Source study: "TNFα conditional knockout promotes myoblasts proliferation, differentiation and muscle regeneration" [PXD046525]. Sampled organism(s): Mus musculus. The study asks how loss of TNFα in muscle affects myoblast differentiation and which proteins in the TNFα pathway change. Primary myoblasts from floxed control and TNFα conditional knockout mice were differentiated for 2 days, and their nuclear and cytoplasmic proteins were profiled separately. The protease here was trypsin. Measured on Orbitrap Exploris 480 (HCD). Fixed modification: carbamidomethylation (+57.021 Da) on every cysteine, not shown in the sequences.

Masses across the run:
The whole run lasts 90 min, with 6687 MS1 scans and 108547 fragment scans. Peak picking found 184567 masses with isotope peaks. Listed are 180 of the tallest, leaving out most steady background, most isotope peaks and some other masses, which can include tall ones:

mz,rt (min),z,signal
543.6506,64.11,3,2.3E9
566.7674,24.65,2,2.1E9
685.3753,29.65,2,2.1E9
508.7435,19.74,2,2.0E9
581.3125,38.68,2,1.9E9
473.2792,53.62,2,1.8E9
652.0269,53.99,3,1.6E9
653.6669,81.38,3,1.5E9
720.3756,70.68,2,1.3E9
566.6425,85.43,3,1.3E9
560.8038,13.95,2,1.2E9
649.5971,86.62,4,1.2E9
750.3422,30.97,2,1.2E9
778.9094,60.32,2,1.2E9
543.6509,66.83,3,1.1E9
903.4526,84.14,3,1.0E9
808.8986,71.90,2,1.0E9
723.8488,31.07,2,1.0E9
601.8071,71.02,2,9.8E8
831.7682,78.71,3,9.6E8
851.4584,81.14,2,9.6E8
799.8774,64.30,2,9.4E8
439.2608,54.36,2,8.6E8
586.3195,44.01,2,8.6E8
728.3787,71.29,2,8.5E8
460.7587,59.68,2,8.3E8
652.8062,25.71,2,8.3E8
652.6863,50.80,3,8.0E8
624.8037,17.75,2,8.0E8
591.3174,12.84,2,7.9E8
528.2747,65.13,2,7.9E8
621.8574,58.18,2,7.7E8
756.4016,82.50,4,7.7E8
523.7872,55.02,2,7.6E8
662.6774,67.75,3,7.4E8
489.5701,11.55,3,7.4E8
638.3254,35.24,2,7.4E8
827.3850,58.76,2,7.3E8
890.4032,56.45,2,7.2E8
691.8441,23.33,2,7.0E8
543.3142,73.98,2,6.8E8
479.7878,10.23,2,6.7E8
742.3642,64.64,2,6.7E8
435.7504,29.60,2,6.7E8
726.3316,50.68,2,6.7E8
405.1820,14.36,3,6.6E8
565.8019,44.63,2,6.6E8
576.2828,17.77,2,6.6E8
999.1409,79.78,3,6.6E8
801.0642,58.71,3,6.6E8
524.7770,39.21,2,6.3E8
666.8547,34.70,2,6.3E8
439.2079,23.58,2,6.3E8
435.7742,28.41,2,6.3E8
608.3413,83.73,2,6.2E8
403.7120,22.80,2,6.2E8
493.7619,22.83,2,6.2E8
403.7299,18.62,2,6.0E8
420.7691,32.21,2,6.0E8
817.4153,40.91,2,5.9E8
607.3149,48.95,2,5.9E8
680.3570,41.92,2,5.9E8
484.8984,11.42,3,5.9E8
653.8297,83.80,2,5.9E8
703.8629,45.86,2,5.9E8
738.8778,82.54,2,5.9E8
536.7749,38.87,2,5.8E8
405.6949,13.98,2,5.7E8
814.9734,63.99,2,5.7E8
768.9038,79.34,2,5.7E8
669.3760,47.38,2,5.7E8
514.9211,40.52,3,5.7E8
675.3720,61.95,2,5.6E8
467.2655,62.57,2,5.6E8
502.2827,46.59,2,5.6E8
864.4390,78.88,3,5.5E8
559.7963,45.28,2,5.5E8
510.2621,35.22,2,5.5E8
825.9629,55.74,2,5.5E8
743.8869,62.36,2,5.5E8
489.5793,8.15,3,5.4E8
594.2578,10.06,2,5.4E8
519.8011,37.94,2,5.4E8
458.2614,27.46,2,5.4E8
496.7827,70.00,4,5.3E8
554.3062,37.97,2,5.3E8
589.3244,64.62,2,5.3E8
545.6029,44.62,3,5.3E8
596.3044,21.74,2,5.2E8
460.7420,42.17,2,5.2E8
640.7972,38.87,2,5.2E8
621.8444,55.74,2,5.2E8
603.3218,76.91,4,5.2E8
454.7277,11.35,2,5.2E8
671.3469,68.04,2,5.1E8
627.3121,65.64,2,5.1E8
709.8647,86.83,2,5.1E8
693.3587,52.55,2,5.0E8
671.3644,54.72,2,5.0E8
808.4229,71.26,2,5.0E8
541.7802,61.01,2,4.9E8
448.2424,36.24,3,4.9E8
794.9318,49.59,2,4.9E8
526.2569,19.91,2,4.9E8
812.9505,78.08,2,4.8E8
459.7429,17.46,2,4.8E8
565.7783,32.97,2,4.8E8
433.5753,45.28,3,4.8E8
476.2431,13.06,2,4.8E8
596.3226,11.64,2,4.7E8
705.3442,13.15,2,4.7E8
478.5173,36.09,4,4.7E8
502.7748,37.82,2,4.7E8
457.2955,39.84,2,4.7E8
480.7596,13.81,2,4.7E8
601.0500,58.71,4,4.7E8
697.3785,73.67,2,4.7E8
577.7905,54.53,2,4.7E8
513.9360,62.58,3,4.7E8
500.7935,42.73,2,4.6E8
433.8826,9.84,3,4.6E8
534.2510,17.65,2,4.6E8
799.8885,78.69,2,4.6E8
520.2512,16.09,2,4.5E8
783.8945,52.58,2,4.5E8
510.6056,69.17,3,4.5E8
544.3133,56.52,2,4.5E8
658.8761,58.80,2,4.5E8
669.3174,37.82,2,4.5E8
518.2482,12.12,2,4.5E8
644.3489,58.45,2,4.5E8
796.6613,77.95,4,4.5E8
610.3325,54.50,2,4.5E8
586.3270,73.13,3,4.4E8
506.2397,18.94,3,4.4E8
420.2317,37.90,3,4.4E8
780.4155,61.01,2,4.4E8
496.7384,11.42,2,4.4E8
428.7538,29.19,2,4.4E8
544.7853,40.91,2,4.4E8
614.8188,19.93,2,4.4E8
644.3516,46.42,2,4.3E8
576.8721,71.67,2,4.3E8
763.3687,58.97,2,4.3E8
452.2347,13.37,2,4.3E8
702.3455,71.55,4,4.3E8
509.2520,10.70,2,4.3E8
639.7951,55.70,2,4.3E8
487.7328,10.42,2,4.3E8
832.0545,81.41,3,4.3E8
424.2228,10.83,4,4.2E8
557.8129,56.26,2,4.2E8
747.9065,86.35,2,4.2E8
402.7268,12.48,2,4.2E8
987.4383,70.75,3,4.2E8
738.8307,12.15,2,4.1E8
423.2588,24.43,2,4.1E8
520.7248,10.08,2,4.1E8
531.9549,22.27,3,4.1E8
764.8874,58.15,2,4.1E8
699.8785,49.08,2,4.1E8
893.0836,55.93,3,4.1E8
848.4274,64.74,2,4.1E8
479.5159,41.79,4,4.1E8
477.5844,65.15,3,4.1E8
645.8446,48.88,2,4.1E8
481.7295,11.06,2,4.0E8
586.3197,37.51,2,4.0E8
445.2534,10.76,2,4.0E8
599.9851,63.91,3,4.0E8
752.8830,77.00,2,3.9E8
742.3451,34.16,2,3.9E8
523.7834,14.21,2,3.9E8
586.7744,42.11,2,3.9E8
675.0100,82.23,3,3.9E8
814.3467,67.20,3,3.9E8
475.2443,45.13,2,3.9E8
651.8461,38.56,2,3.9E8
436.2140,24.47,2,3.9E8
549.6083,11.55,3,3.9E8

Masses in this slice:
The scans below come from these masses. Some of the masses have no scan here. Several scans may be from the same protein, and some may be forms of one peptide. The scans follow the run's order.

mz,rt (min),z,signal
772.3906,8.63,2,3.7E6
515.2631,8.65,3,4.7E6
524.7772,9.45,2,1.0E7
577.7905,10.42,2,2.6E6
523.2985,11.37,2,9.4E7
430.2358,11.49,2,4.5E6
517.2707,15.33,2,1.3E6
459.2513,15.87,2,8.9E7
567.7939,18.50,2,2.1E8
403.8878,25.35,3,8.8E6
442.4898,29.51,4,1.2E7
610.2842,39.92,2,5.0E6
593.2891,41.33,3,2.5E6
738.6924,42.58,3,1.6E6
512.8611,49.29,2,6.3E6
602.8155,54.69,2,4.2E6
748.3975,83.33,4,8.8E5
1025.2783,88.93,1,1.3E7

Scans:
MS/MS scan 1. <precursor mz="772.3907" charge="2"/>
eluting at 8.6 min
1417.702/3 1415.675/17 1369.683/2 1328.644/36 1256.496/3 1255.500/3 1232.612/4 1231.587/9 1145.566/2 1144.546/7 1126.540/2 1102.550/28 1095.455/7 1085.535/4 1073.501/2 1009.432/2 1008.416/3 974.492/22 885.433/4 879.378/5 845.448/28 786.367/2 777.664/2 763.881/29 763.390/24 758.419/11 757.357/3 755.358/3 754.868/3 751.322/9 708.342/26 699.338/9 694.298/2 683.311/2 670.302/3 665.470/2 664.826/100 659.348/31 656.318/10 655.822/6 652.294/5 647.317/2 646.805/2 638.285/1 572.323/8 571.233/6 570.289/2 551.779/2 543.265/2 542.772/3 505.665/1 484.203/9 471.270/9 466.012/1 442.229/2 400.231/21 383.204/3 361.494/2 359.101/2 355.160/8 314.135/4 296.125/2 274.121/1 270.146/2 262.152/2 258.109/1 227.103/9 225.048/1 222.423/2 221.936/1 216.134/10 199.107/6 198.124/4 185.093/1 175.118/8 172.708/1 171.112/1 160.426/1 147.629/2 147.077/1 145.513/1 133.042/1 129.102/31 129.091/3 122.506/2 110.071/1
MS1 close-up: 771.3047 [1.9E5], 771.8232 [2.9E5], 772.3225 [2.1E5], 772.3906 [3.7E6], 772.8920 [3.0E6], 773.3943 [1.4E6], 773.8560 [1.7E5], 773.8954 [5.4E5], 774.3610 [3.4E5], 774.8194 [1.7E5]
Assignment: KSPEQESVSTAPQR
Confidence: confident
Source protein: Spartin (Spart, Q8R1X6)
Fragment ions: 175.118 [y1], 185.093 [int SP], 198.124 [b2-H2O], 199.107 [b2-NH3], 216.134 [b2], 227.103 [int PE], 258.109 [int EQ], 270.146 [int TAP], 296.125 [int SPE-H2O], 314.135 [int SPE], 355.160 [int PEQ], 383.204 [y3-NH3], 400.231 [y3], 442.229 [b4], 471.270 [y4], 484.203 [int PEQE], 542.772 [y10-H2O^2], 543.265 [y10-NH3^2], 551.779 [y10^2], 570.289 [b5], 571.233 [int PEQES], 572.323 [y5], 655.822 [y12-H2O^2], 656.318 [y12-NH3^2], 659.348 [y6], 664.826 [y12^2], 670.302 [int PEQESV], 699.338 [b6], 708.342 [y13^2], 758.419 [y7], 763.390 [precursor-H2O^2], 763.881 [precursor-NH3^2], 786.367 [b7], 845.448 [y8], 885.433 [b8], 974.492 [y9], 1073.501 [b10], 1085.535 [y10-NH3], 1102.550 [y10], 1126.540 [b11-H2O], 1144.546 [b11], 1231.587 [y11], 1328.644 [y12], 1415.675 [y13]

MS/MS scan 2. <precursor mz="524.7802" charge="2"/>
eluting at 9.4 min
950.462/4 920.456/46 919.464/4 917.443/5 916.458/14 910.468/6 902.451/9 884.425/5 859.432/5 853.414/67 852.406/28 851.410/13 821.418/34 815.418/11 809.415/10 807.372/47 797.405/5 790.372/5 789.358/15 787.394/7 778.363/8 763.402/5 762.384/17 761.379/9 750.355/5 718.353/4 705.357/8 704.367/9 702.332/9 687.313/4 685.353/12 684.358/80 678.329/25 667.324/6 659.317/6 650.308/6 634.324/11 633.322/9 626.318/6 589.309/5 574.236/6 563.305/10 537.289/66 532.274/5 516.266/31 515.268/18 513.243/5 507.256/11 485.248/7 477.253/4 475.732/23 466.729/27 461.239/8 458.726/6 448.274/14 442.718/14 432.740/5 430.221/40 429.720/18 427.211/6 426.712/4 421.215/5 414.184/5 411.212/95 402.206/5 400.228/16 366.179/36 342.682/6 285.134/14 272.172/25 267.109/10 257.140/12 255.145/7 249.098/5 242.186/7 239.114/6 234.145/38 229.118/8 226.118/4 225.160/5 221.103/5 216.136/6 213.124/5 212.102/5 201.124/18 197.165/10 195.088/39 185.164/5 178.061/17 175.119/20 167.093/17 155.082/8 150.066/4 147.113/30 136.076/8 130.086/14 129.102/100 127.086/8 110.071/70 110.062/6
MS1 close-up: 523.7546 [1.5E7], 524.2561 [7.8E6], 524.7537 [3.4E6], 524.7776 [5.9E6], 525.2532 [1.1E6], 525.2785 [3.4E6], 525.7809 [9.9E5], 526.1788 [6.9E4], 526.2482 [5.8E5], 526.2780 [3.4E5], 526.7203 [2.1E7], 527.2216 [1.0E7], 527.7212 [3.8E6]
Assignment: KLEN(deam)DTISK
Confidence: confident
Source protein: Coiled-coil domain-containing protein 6 (Ccdc6, D3YZP9)
Fragment ions: 129.102 [y1-H2O], 130.086 [y1-NH3], 147.113 [y1], 216.136 [y2-H2O], 225.160 [b2-NH3], 234.145 [y2], 242.186 [b2], 442.718 [b8-H2O^2], 448.274 [y4], 516.266 [precursor-NH3^2], 563.305 [y5], 678.329 [y6], 702.332 [b6], 789.358 [y7-H2O], 797.405 [b7-H2O], 807.372 [y7], 815.418 [b7], 884.425 [b8-H2O], 902.451 [b8], 920.456 [y8]

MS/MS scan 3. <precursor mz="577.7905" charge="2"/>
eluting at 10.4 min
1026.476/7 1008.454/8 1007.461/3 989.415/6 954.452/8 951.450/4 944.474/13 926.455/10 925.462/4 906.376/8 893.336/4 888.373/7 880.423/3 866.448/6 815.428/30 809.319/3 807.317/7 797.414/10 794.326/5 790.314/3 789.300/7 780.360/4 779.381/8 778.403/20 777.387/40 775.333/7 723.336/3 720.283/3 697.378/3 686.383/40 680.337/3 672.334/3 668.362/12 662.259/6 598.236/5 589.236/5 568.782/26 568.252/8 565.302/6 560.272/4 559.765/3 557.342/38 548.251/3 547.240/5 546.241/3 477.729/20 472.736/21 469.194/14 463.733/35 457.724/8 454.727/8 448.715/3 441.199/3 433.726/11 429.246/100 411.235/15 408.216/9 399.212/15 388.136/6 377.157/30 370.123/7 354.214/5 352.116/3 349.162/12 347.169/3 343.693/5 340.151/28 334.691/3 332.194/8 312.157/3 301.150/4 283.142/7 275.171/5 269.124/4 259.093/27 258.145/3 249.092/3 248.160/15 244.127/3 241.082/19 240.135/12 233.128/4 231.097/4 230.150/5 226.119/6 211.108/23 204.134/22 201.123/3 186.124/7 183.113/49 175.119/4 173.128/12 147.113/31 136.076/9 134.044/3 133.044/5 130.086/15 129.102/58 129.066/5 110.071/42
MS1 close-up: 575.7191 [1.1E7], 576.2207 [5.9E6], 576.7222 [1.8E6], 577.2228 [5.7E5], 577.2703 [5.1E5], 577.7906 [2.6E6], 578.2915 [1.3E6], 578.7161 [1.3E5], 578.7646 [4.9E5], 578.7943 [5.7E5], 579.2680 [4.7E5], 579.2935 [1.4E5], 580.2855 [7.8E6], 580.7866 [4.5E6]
Assignment: (pyro)-QVEEEKPGAGK
Confidence: confident
Source protein: Spartin (Spart, Q8R1X6)
Fragment ions: 129.066 [int GA], 129.102 [y1-H2O], 130.086 [y1-NH3], 147.113 [y1], 183.113 [a2], 186.124 [y2-H2O], 204.134 [y2], 211.108 [b2], 226.119 [int PGA], 231.097 [int EE-CO], 241.082 [int EE-H2O], 258.145 [y3-NH3], 259.093 [int EE], 275.171 [y3], 283.142 [int PGAG], 312.157 [a3], 332.194 [y4], 334.691 [y7-H2O^2], 340.151 [b3], 343.693 [y7^2], 354.214 [int KPGA], 370.123 [int EEE-H2O], 388.136 [int EEE], 399.212 [y8-H2O^2], 408.216 [y8^2], 429.246 [y5], 441.199 [a4], 463.733 [y9-H2O^2], 469.194 [b4], 472.736 [y9^2], 557.342 [y6], 568.782 [precursor-H2O^2], 598.236 [b5], 686.383 [y7], 797.414 [y8-H2O], 815.428 [y8], 926.455 [y9-H2O], 944.474 [y9], 951.450 [b9], 1008.454 [b10]

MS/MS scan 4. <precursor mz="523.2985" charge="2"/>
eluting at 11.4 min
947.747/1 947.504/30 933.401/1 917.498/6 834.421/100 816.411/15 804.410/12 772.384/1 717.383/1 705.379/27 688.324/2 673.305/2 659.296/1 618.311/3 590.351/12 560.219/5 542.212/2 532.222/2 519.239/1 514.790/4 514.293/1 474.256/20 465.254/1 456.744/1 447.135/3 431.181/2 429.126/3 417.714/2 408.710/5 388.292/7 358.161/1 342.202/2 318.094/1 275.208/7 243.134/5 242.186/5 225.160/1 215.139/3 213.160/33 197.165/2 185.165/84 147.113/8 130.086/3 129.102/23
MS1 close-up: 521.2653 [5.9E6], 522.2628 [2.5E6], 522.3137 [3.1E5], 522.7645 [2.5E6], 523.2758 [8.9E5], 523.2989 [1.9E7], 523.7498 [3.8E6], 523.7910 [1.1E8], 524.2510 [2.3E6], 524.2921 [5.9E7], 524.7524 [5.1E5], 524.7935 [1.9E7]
Assignment: KLSVVDQEK
Confidence: probable
Source protein: Beta-enolase (Eno3, P21550)
Fragment ions: 129.102 [y1-H2O], 130.086 [y1-NH3], 147.113 [y1], 225.160 [b2-NH3], 242.186 [b2], 514.293 [precursor-H2O^2], 514.790 [precursor-NH3^2], 519.239 [y4], 618.311 [y5], 717.383 [y6], 804.410 [y7], 917.498 [y8]

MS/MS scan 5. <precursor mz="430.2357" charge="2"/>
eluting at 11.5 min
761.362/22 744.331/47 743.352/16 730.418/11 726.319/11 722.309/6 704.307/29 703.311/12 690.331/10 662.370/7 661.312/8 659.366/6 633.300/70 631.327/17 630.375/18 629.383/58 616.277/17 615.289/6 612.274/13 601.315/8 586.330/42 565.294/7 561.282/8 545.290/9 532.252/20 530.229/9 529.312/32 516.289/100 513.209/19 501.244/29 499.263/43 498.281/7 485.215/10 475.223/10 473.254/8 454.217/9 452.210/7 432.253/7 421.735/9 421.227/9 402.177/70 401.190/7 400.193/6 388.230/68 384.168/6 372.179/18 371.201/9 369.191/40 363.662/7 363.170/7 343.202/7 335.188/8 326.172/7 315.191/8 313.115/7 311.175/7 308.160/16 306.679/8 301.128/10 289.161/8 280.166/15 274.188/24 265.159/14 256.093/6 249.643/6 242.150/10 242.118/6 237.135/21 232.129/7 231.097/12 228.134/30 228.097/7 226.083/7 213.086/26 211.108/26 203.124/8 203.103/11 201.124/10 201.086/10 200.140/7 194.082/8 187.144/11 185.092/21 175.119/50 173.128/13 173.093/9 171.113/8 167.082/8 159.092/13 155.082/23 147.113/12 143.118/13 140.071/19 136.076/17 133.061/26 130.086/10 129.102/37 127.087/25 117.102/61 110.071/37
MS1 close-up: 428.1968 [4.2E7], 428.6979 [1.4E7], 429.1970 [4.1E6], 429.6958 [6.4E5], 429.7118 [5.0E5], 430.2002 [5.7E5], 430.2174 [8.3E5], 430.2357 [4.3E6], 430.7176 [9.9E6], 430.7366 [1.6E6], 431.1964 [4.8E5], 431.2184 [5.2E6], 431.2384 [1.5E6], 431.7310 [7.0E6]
Assignment: ETLQNVR
Confidence: confident
Source protein: Spartin (Spart, Q8R1X6)
Fragment ions: 175.119 [y1], 203.103 [a2], 213.086 [b2-H2O], 231.097 [b2], 274.188 [y2], 306.679 [y5-NH3^2], 315.191 [y5^2], 326.172 [b3-H2O], 371.201 [y3-NH3], 388.230 [y3], 421.227 [precursor-H2O^2], 498.281 [y4-H2O], 499.263 [y4-NH3], 516.289 [y4], 730.418 [y6]

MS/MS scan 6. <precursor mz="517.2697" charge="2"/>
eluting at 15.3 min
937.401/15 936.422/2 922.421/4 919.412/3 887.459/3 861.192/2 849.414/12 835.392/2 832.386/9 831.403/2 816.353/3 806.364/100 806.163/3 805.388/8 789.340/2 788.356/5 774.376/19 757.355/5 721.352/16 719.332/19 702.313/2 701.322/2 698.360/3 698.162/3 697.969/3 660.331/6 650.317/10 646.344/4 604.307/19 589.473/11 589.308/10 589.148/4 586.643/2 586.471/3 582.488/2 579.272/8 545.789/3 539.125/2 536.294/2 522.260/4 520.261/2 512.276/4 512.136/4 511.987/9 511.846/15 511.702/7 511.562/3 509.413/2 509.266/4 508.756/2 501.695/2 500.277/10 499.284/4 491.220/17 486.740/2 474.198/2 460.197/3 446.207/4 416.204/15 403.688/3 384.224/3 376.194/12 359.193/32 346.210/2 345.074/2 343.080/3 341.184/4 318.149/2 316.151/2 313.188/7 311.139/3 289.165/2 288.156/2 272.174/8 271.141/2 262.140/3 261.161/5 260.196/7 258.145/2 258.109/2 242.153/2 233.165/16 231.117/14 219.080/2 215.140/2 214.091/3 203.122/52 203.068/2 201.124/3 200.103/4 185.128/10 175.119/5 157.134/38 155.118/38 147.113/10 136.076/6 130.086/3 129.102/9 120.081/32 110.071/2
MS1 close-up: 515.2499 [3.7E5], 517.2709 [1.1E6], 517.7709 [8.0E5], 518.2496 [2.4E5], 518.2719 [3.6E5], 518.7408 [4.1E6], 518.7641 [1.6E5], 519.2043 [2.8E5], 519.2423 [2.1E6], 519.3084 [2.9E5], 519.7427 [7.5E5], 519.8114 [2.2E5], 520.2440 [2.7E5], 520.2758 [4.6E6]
Assignment: AIQAAGYPDK
Confidence: confident
Source protein: Beta-enolase (Eno3, P21550)
Fragment ions: 129.102 [y1-H2O], 130.086 [y1-NH3], 136.076 [immonium Y], 147.113 [y1], 157.134 [a2], 185.128 [b2], 200.103 [int AAG], 262.140 [y2], 271.141 [int QAA], 313.188 [b3], 341.184 [y3-H2O], 359.193 [y3], 384.224 [b4], 416.204 [y8-H2O^2], 508.756 [precursor-NH3^2], 522.260 [y4], 579.272 [y5], 650.317 [y6], 721.352 [y7], 831.403 [y8-H2O], 832.386 [y8-NH3], 849.414 [y8]

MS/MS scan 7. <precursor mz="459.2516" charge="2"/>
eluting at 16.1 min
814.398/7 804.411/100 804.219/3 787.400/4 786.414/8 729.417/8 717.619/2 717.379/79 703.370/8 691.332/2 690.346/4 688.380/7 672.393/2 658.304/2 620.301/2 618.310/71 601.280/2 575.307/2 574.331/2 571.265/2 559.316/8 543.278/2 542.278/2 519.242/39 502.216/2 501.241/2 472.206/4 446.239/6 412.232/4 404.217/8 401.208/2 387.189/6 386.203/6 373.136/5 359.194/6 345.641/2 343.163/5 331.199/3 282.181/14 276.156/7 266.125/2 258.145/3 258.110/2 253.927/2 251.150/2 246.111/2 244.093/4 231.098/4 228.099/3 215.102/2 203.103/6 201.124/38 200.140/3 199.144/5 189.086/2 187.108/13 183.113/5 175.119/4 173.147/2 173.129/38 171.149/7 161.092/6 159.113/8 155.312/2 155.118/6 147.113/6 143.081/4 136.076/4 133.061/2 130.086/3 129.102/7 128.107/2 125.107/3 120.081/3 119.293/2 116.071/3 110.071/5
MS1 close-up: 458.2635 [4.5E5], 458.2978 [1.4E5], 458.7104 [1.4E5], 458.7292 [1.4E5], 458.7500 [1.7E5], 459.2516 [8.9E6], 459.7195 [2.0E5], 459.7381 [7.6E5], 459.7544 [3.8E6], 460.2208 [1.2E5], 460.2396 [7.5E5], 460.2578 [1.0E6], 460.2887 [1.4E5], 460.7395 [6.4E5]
Against scan 4, the neutral mass is about 128.09 Da lighter. Recurring here: scan 4's y1, y4, y5, y6 and y7.
Assignment: LSVVDQEK
Confidence: confident
Source protein: Beta-enolase (Eno3, P21550)
Fragment ions: 129.102 [y1-H2O], 130.086 [y1-NH3], 147.113 [y1], 159.113 [int SV-CO], 171.149 [int VV-CO], 173.129 [a2], 183.113 [b2-H2O], 187.108 [int SV], 199.144 [int VV], 201.124 [b2], 215.102 [int VD], 244.093 [int DQ], 258.110 [int QE], 258.145 [y2-H2O], 276.156 [y2], 282.181 [b3-H2O], 343.163 [int VDQ], 359.194 [y6^2], 373.136 [int DQE], 386.203 [y3-H2O], 387.189 [y3-NH3], 404.217 [y3], 472.206 [int VDQE], 502.216 [y4-NH3], 519.242 [y4], 601.280 [y5-NH3], 618.310 [y5], 717.379 [y6], 804.411 [y7]

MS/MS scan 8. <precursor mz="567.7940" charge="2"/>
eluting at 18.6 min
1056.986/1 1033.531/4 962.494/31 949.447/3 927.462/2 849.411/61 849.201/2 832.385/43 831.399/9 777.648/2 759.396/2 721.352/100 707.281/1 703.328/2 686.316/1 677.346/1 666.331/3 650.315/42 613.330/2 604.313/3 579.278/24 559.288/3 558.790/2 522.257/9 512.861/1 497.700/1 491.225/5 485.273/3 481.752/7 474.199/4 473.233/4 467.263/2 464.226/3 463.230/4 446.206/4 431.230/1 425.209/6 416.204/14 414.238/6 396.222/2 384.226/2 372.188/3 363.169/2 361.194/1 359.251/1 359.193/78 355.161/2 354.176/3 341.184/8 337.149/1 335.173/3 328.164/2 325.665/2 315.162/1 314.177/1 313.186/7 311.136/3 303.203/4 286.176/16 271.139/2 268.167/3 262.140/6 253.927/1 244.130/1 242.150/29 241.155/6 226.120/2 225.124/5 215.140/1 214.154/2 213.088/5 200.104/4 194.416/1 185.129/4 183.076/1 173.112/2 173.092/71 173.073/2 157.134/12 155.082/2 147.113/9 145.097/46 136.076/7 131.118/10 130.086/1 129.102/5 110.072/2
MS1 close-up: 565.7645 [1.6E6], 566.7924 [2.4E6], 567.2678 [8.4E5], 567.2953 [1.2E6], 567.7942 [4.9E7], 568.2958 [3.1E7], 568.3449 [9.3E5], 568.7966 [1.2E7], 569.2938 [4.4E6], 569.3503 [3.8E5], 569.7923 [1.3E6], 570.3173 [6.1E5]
Relative to scan 6, the neutral mass is about 101.05 Da heavier. The peaks in common include that scan's y1, y2, y3, y4, y5, y6, y7 and y8. Shifted by that mass: that scan's b2 to 286.176 (b3 here), b3 to 414.238 (b4 here), b4 to 485.273 (b5 here).
Assignment: TAIQAAGYPDK
Confidence: confident
Source protein: Beta-enolase (Eno3, P21550)
Fragment ions: 129.102 [y1-H2O], 130.086 [y1-NH3], 136.076 [immonium Y], 145.097 [a2], 147.113 [y1], 155.082 [b2-H2O], 157.134 [int AI-CO], 173.092 [b2], 185.129 [int AI], 200.104 [int QA], 213.088 [int PD], 214.154 [int IQ-CO], 242.150 [int IQ], 244.130 [y2-H2O], 262.140 [y2], 268.167 [b3-H2O], 271.139 [int QAA], 286.176 [b3], 313.186 [int AIQ], 325.665 [y6^2], 328.164 [int QAAG], 341.184 [y3-H2O], 359.193 [y3], 363.169 [int AAGY], 384.226 [int AIQA], 396.222 [b4-H2O], 414.238 [b4], 416.204 [y8-H2O^2], 425.209 [y8^2], 467.263 [b5-H2O], 473.233 [y9-NH3^2], 481.752 [y9^2], 485.273 [b5], 522.257 [y4], 558.790 [precursor-H2O^2], 579.278 [y5], 613.330 [b7], 650.315 [y6], 721.352 [y7], 831.399 [y8-H2O], 832.385 [y8-NH3], 849.411 [y8], 962.494 [y9], 1033.531 [y10]

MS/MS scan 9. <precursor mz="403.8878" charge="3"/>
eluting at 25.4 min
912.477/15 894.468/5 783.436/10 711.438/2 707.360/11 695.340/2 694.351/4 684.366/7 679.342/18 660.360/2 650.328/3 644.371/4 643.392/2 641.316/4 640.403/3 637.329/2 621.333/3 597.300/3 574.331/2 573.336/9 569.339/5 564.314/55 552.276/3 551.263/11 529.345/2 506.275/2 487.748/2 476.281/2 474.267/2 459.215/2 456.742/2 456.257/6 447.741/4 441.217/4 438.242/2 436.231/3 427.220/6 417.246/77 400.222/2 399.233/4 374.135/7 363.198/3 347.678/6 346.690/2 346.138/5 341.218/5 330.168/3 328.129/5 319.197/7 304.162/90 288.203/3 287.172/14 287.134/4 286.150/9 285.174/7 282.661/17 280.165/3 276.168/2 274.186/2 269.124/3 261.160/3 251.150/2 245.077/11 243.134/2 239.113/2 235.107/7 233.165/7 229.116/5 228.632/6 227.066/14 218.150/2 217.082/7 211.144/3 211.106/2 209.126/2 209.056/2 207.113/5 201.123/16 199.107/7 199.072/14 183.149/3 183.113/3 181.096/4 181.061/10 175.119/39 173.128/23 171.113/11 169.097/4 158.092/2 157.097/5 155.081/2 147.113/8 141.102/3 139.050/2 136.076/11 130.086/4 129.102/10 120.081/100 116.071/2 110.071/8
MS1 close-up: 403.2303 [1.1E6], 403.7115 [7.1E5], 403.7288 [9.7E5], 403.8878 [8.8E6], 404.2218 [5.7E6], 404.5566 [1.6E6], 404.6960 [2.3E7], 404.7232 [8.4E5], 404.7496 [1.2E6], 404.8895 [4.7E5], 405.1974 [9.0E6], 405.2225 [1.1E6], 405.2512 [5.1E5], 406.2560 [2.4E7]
Assignment: PTVEVDLHTAK
Confidence: confident
Source protein: Beta-enolase (Eno3, P21550)
Fragment ions: 110.071 [immonium H], 129.102 [y1-H2O], 130.086 [y1-NH3], 147.113 [y1], 171.113 [a2], 181.096 [b2-H2O], 199.107 [b2], 201.123 [y2-NH3], 218.150 [y2], 228.632 [y4^2], 276.168 [y5-H2O^2], 280.165 [b3-H2O], 285.174 [y5^2], 319.197 [y3], 427.220 [b4], 438.242 [y4-H2O], 447.741 [y8-H2O^2], 456.257 [y4], 456.742 [y8^2], 487.748 [b9-H2O^2], 506.275 [y9^2], 569.339 [y5], 641.316 [b6], 684.366 [y6], 783.436 [y7], 894.468 [y8-H2O], 912.477 [y8]

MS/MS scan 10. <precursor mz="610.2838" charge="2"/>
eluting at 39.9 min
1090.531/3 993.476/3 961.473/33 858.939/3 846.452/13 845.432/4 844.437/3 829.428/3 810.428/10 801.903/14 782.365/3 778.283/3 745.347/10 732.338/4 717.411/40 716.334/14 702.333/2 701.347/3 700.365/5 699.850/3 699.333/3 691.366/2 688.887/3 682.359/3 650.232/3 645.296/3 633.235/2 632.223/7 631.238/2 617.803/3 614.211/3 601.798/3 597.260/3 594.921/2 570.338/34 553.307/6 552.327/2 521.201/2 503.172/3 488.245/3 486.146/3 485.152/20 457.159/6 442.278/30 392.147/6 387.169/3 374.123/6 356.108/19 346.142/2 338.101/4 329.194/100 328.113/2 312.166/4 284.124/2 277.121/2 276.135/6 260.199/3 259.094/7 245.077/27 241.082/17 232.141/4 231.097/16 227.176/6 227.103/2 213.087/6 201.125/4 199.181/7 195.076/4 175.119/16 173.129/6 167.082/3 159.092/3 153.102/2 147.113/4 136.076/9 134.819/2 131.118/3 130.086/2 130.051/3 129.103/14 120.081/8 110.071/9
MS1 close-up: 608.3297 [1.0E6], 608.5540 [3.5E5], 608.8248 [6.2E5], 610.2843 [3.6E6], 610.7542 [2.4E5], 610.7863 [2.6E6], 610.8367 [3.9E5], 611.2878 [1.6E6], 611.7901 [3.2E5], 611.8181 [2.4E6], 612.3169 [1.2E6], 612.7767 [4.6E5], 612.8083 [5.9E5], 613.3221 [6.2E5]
Assignment: EEDEFQIPGR
Confidence: confident
Source protein: Spartin (Spart, Q8R1X6)
Fragment ions: 120.081 [immonium F], 175.119 [y1], 231.097 [a2], 232.141 [y2], 241.082 [b2-H2O], 245.077 [int ED], 259.094 [b2], 276.135 [int FQ], 277.121 [int EF], 312.166 [y3-NH3], 329.194 [y3], 356.108 [b3-H2O], 374.123 [b3], 392.147 [int DEF], 442.278 [y4], 485.152 [b4-H2O], 503.172 [b4], 553.307 [y5-NH3], 570.338 [y5], 632.223 [b5-H2O], 650.232 [b5], 700.365 [y6-NH3], 717.411 [y6], 778.283 [b6], 829.428 [y7-NH3], 846.452 [y7], 961.473 [y8], 1090.531 [y9]

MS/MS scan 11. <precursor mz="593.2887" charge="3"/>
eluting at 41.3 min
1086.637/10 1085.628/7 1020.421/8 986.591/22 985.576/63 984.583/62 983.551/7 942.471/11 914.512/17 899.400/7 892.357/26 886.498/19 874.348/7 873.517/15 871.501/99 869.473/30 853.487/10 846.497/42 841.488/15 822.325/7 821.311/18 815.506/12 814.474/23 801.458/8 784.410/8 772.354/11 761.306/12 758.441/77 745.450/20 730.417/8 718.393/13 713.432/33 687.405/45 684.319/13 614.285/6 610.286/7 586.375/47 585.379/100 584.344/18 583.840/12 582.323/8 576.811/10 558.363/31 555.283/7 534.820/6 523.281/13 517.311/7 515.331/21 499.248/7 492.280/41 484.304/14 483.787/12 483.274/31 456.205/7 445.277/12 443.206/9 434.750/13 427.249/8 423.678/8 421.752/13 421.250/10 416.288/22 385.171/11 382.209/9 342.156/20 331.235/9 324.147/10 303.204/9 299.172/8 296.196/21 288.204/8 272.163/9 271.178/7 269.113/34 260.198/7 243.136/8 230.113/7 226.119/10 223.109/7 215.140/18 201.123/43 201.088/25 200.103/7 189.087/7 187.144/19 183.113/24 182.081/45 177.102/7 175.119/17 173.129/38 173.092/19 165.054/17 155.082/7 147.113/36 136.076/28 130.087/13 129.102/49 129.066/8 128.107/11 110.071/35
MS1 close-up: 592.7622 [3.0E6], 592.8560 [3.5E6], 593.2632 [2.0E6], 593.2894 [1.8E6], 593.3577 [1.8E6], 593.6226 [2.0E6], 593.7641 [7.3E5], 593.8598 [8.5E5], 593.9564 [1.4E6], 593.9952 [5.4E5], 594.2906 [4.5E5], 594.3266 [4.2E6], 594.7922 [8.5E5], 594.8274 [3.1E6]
Assignment: MKEEMDGAQAELNALK
Confidence: confident
Source protein: Tumor susceptibility gene 101 protein (Tsg101, Q61187)
Fragment ions: 129.102 [y1-H2O], 130.087 [y1-NH3], 147.113 [y1], 260.198 [y2], 331.235 [y3], 434.750 [y8-H2O^2], 445.277 [y4], 558.363 [y5], 687.405 [y6], 758.441 [y7], 821.311 [b7], 869.473 [y8-NH3], 874.348 [b8-H2O], 886.498 [y8], 892.357 [b8], 1020.421 [b9]
Probable co-eluting peptide: VTLGTQPTVLR (2+, m/z 592.86): 175.119 [y1], 201.123 [b2], 288.204 [y2], 713.432 [y6], 871.501 [y8], 984.583 [y9], 1085.628 [y10]

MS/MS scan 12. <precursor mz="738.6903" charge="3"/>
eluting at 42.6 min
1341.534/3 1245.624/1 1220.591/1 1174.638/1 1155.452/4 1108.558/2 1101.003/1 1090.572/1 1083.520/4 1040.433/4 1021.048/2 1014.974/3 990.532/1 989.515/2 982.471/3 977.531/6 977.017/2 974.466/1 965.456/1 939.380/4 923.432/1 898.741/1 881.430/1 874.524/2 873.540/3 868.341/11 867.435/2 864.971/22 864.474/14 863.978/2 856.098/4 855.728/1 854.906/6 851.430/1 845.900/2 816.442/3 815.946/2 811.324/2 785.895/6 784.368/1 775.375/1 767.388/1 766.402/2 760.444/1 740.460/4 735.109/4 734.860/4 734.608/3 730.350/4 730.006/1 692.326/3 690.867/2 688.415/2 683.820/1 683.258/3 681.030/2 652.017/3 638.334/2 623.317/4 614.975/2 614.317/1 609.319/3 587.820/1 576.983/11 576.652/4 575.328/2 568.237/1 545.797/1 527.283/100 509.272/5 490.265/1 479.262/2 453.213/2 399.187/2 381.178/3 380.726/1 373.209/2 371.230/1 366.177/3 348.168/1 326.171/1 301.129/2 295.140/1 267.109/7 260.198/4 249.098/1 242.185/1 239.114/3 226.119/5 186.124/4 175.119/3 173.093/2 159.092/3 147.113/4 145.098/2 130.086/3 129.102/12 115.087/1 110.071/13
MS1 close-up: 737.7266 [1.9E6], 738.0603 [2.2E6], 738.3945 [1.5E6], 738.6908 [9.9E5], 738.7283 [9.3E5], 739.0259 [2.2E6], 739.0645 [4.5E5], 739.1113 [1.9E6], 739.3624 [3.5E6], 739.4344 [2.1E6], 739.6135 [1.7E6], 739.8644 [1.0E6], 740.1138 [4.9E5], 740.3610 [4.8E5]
Assignment: GKPVHLQIWDTAGQDDYDR
Confidence: confident
Source protein: Rho-related GTP-binding protein RhoD (Rhod, P97348)
Fragment ions: 110.071 [immonium H], 159.092 [immonium W], 175.119 [y1], 186.124 [b2], 380.726 [b7^2], 453.213 [y3], 568.237 [y4], 587.820 [b10^2], 683.258 [y5], 760.444 [b7], 766.402 [b14^2], 811.324 [y6], 868.341 [y7], 873.540 [b8], 881.430 [b16^2], 939.380 [y8], 1014.974 [y17^2], 1040.433 [y9], 1155.452 [y10], 1174.638 [b10], 1341.534 [y11]

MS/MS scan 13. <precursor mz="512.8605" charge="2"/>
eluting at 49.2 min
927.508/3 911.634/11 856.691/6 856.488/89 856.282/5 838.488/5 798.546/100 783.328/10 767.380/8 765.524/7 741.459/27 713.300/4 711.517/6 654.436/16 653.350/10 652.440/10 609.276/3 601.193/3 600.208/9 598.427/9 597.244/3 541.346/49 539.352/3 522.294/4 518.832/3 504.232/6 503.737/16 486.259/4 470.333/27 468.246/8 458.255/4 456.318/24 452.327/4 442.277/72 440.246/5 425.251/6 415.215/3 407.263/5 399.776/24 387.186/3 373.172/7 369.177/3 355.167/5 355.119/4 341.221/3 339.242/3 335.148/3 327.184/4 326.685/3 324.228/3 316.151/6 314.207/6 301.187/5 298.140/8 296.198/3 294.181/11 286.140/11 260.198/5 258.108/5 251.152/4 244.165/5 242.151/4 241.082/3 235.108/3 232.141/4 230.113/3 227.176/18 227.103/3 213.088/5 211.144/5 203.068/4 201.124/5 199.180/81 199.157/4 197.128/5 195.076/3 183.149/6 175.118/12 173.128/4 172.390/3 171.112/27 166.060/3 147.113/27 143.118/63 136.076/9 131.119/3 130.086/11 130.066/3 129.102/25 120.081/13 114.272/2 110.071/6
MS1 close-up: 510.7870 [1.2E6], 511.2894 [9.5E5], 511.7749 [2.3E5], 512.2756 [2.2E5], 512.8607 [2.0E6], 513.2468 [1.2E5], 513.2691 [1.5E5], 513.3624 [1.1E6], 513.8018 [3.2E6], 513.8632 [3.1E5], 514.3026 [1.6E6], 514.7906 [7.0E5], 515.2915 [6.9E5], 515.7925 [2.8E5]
Assignment: IISLKPIIK
Confidence: confident
Source protein: Cytoskeleton-associated protein 5 (Ckap5, A2AGT5)
Fragment ions: 129.102 [y1-H2O], 130.086 [y1-NH3], 147.113 [y1], 199.180 [a2], 227.176 [b2], 260.198 [y2], 296.198 [b3-H2O], 314.207 [b3], 324.228 [int PII], 339.242 [int LKP], 399.776 [y7^2], 452.327 [y4-H2O], 456.318 [y8^2], 470.333 [y4], 598.427 [y5], 652.440 [b6], 711.517 [y6], 765.524 [b7], 798.546 [y7], 911.634 [y8]
Probable co-eluting peptide: AVDSLVPIGR (2+, m/z 513.80): 171.112 [b2], 175.118 [y1], 232.141 [y2], 286.140 [b3], 373.172 [b4], 442.277 [y4], 486.259 [b5], 541.346 [y5], 741.459 [y7], 856.488 [y8]

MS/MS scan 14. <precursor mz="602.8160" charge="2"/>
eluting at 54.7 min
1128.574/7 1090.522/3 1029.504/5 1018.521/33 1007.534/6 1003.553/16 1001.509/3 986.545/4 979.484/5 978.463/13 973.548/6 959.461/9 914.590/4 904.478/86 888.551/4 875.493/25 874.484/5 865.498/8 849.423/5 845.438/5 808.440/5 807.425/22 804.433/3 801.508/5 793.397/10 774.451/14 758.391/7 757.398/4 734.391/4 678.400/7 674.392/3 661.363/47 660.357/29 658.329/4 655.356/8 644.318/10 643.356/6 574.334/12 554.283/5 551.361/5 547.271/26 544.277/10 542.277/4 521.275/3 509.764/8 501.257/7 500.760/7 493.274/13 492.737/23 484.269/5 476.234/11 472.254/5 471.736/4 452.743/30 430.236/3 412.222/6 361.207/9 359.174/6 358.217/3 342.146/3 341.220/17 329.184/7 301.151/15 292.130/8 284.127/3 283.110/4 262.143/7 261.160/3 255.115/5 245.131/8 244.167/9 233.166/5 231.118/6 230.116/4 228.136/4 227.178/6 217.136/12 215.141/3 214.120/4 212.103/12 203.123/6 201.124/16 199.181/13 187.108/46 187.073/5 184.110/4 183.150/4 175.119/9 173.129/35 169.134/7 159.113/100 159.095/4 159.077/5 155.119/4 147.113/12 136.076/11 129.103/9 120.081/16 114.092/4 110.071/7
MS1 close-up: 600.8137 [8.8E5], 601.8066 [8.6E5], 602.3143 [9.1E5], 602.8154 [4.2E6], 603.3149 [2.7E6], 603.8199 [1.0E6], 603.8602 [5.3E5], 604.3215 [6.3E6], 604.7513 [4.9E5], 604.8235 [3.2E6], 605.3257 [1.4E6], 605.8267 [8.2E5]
Assignment: SVNPFLADVDK
Confidence: confident
Source protein: Cytoskeleton-associated protein 5 (Ckap5, A2AGT5)
Fragment ions: 120.081 [immonium F], 129.103 [y1-H2O], 147.113 [y1], 159.077 [int AD-CO], 159.113 [a2], 184.110 [int NP-CO], 187.073 [int AD], 187.108 [b2], 212.103 [int NP], 214.120 [int VN], 233.166 [int FL-CO], 261.160 [int FL], 262.143 [y2], 284.127 [b3-NH3], 301.151 [b3], 359.174 [int NPF], 361.207 [y3], 452.743 [y8^2], 472.254 [int NPFL], 476.234 [y4], 500.760 [y9-H2O^2], 501.257 [y9-H2O^2 13C], 509.764 [y9^2], 544.277 [int PFLAD], 547.271 [y5], 660.357 [y6], 807.425 [y7], 904.478 [y8], 1018.521 [y9]

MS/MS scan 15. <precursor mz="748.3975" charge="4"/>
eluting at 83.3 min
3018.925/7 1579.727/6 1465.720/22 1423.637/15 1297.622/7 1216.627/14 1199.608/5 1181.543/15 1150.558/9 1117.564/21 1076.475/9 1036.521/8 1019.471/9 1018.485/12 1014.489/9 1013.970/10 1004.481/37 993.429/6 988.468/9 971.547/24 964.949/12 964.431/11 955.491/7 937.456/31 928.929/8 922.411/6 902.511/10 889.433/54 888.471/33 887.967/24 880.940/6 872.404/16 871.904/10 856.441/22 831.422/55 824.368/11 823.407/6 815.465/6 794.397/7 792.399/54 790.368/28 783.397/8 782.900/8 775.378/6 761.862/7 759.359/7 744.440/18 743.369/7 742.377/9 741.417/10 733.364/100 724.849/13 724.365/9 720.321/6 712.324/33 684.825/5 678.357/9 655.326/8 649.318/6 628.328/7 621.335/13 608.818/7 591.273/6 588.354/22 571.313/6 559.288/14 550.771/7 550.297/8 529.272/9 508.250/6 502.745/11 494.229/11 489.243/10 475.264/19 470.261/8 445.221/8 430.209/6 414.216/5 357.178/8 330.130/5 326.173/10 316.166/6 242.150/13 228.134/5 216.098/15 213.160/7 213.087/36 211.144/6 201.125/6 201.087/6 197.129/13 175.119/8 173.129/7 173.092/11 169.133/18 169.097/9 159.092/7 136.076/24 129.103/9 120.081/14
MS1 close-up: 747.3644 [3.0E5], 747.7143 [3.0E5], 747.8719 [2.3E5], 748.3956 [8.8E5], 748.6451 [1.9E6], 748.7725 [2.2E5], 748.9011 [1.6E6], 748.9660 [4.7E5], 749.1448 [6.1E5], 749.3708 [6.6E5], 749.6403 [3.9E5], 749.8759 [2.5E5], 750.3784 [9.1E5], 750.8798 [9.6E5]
Assignment: HIADLAGNPDLVLPVPAFNVIN(-nh3)GGSHAGNK
Confidence: unlikely
Alternatives: HIADLAGNPDLVLPVPAFNVINGGSHAGN(-nh3)K (unlikely)
Source protein: Beta-enolase (Eno3, P21550), if the peptide is right
Fragment ions (best match): 120.081 [immonium F], 129.103 [y1-H2O], 169.097 [int PA], 169.133 [int PV-CO], 197.129 [int PV], 211.144 [int LP], 213.087 [int PD], 213.160 [int LV], 242.150 [int LAG], 316.166 [int PAF], 326.173 [int PDL], 357.178 [int DLAG], 430.209 [int PAFN], 489.243 [y15^3], 494.229 [b10-NH3^2], 502.745 [b10^2], 550.297 [b5], 550.771 [b11-NH3^2], 559.288 [b11^2], 608.818 [b12^2], 621.335 [b6], 649.318 [y13^2], 678.357 [b7], 684.825 [y14^2], 724.365 [y15-H2O^2], 724.849 [y15-NH3^2], 733.364 [y15^2], 775.378 [b8-NH3], 782.900 [y16^2], 783.397 [y16^2 13C], 792.399 [b8], 824.368 [y9], 831.422 [y17^2], 887.967 [y18^2], 888.471 [y18^2 13C], 937.456 [y10], 1004.481 [b10], 1036.521 [y11], 1117.564 [b11], 1150.558 [y12], 1199.608 [b12-NH3], 1216.627 [b12], 1297.622 [y13], 1465.720 [y15]

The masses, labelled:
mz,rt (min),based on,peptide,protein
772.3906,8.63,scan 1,KSPEQESVSTAPQR,Spart
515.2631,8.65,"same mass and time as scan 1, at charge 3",KSPEQESVSTAPQR,Spart
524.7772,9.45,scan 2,KLEN(deam)DTISK,Ccdc6
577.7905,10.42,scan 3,(pyro)-QVEEEKPGAGK,Spart
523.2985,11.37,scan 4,KLSVVDQEK,Eno3
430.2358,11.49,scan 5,ETLQNVR,Spart
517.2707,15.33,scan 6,AIQAAGYPDK,Eno3
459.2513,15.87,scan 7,LSVVDQEK,Eno3
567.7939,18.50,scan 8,TAIQAAGYPDK,Eno3
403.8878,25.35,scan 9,PTVEVDLHTAK,Eno3
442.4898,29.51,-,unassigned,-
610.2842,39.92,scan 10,EEDEFQIPGR,Spart
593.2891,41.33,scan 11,MKEEMDGAQAELNALK,Tsg101
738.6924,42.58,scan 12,GKPVHLQIWDTAGQDDYDR,Rhod
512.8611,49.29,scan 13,IISLKPIIK,Ckap5
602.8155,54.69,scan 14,SVNPFLADVDK,Ckap5
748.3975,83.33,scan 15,HIADLAGNPDLVLPVPAFNVIN(-nh3)GGSHAGNK (only a guess),"Eno3, if the peptide is right"
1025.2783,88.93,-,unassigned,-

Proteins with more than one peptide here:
- Scans 1, 3, 5 and 10: 4 peptides of Spartin (Spart, Q8R1X6). These scans cover residues 83-89, 125-138, 342-351 and 658-668 of its 671 residues.
- Scans 4, 6, 7, 8 and 9: 5 peptides of Beta-enolase (Eno3, P21550). These scans cover residues 18-28, 81-89 and 229-239 of its 434 residues. Scan 15 may belong here too.
- Scans 13 and 14: 2 peptides of Cytoskeleton-associated protein 5 (Ckap5, A2AGT5). These scans cover residues 159-167 and 474-484 of its 2032 residues.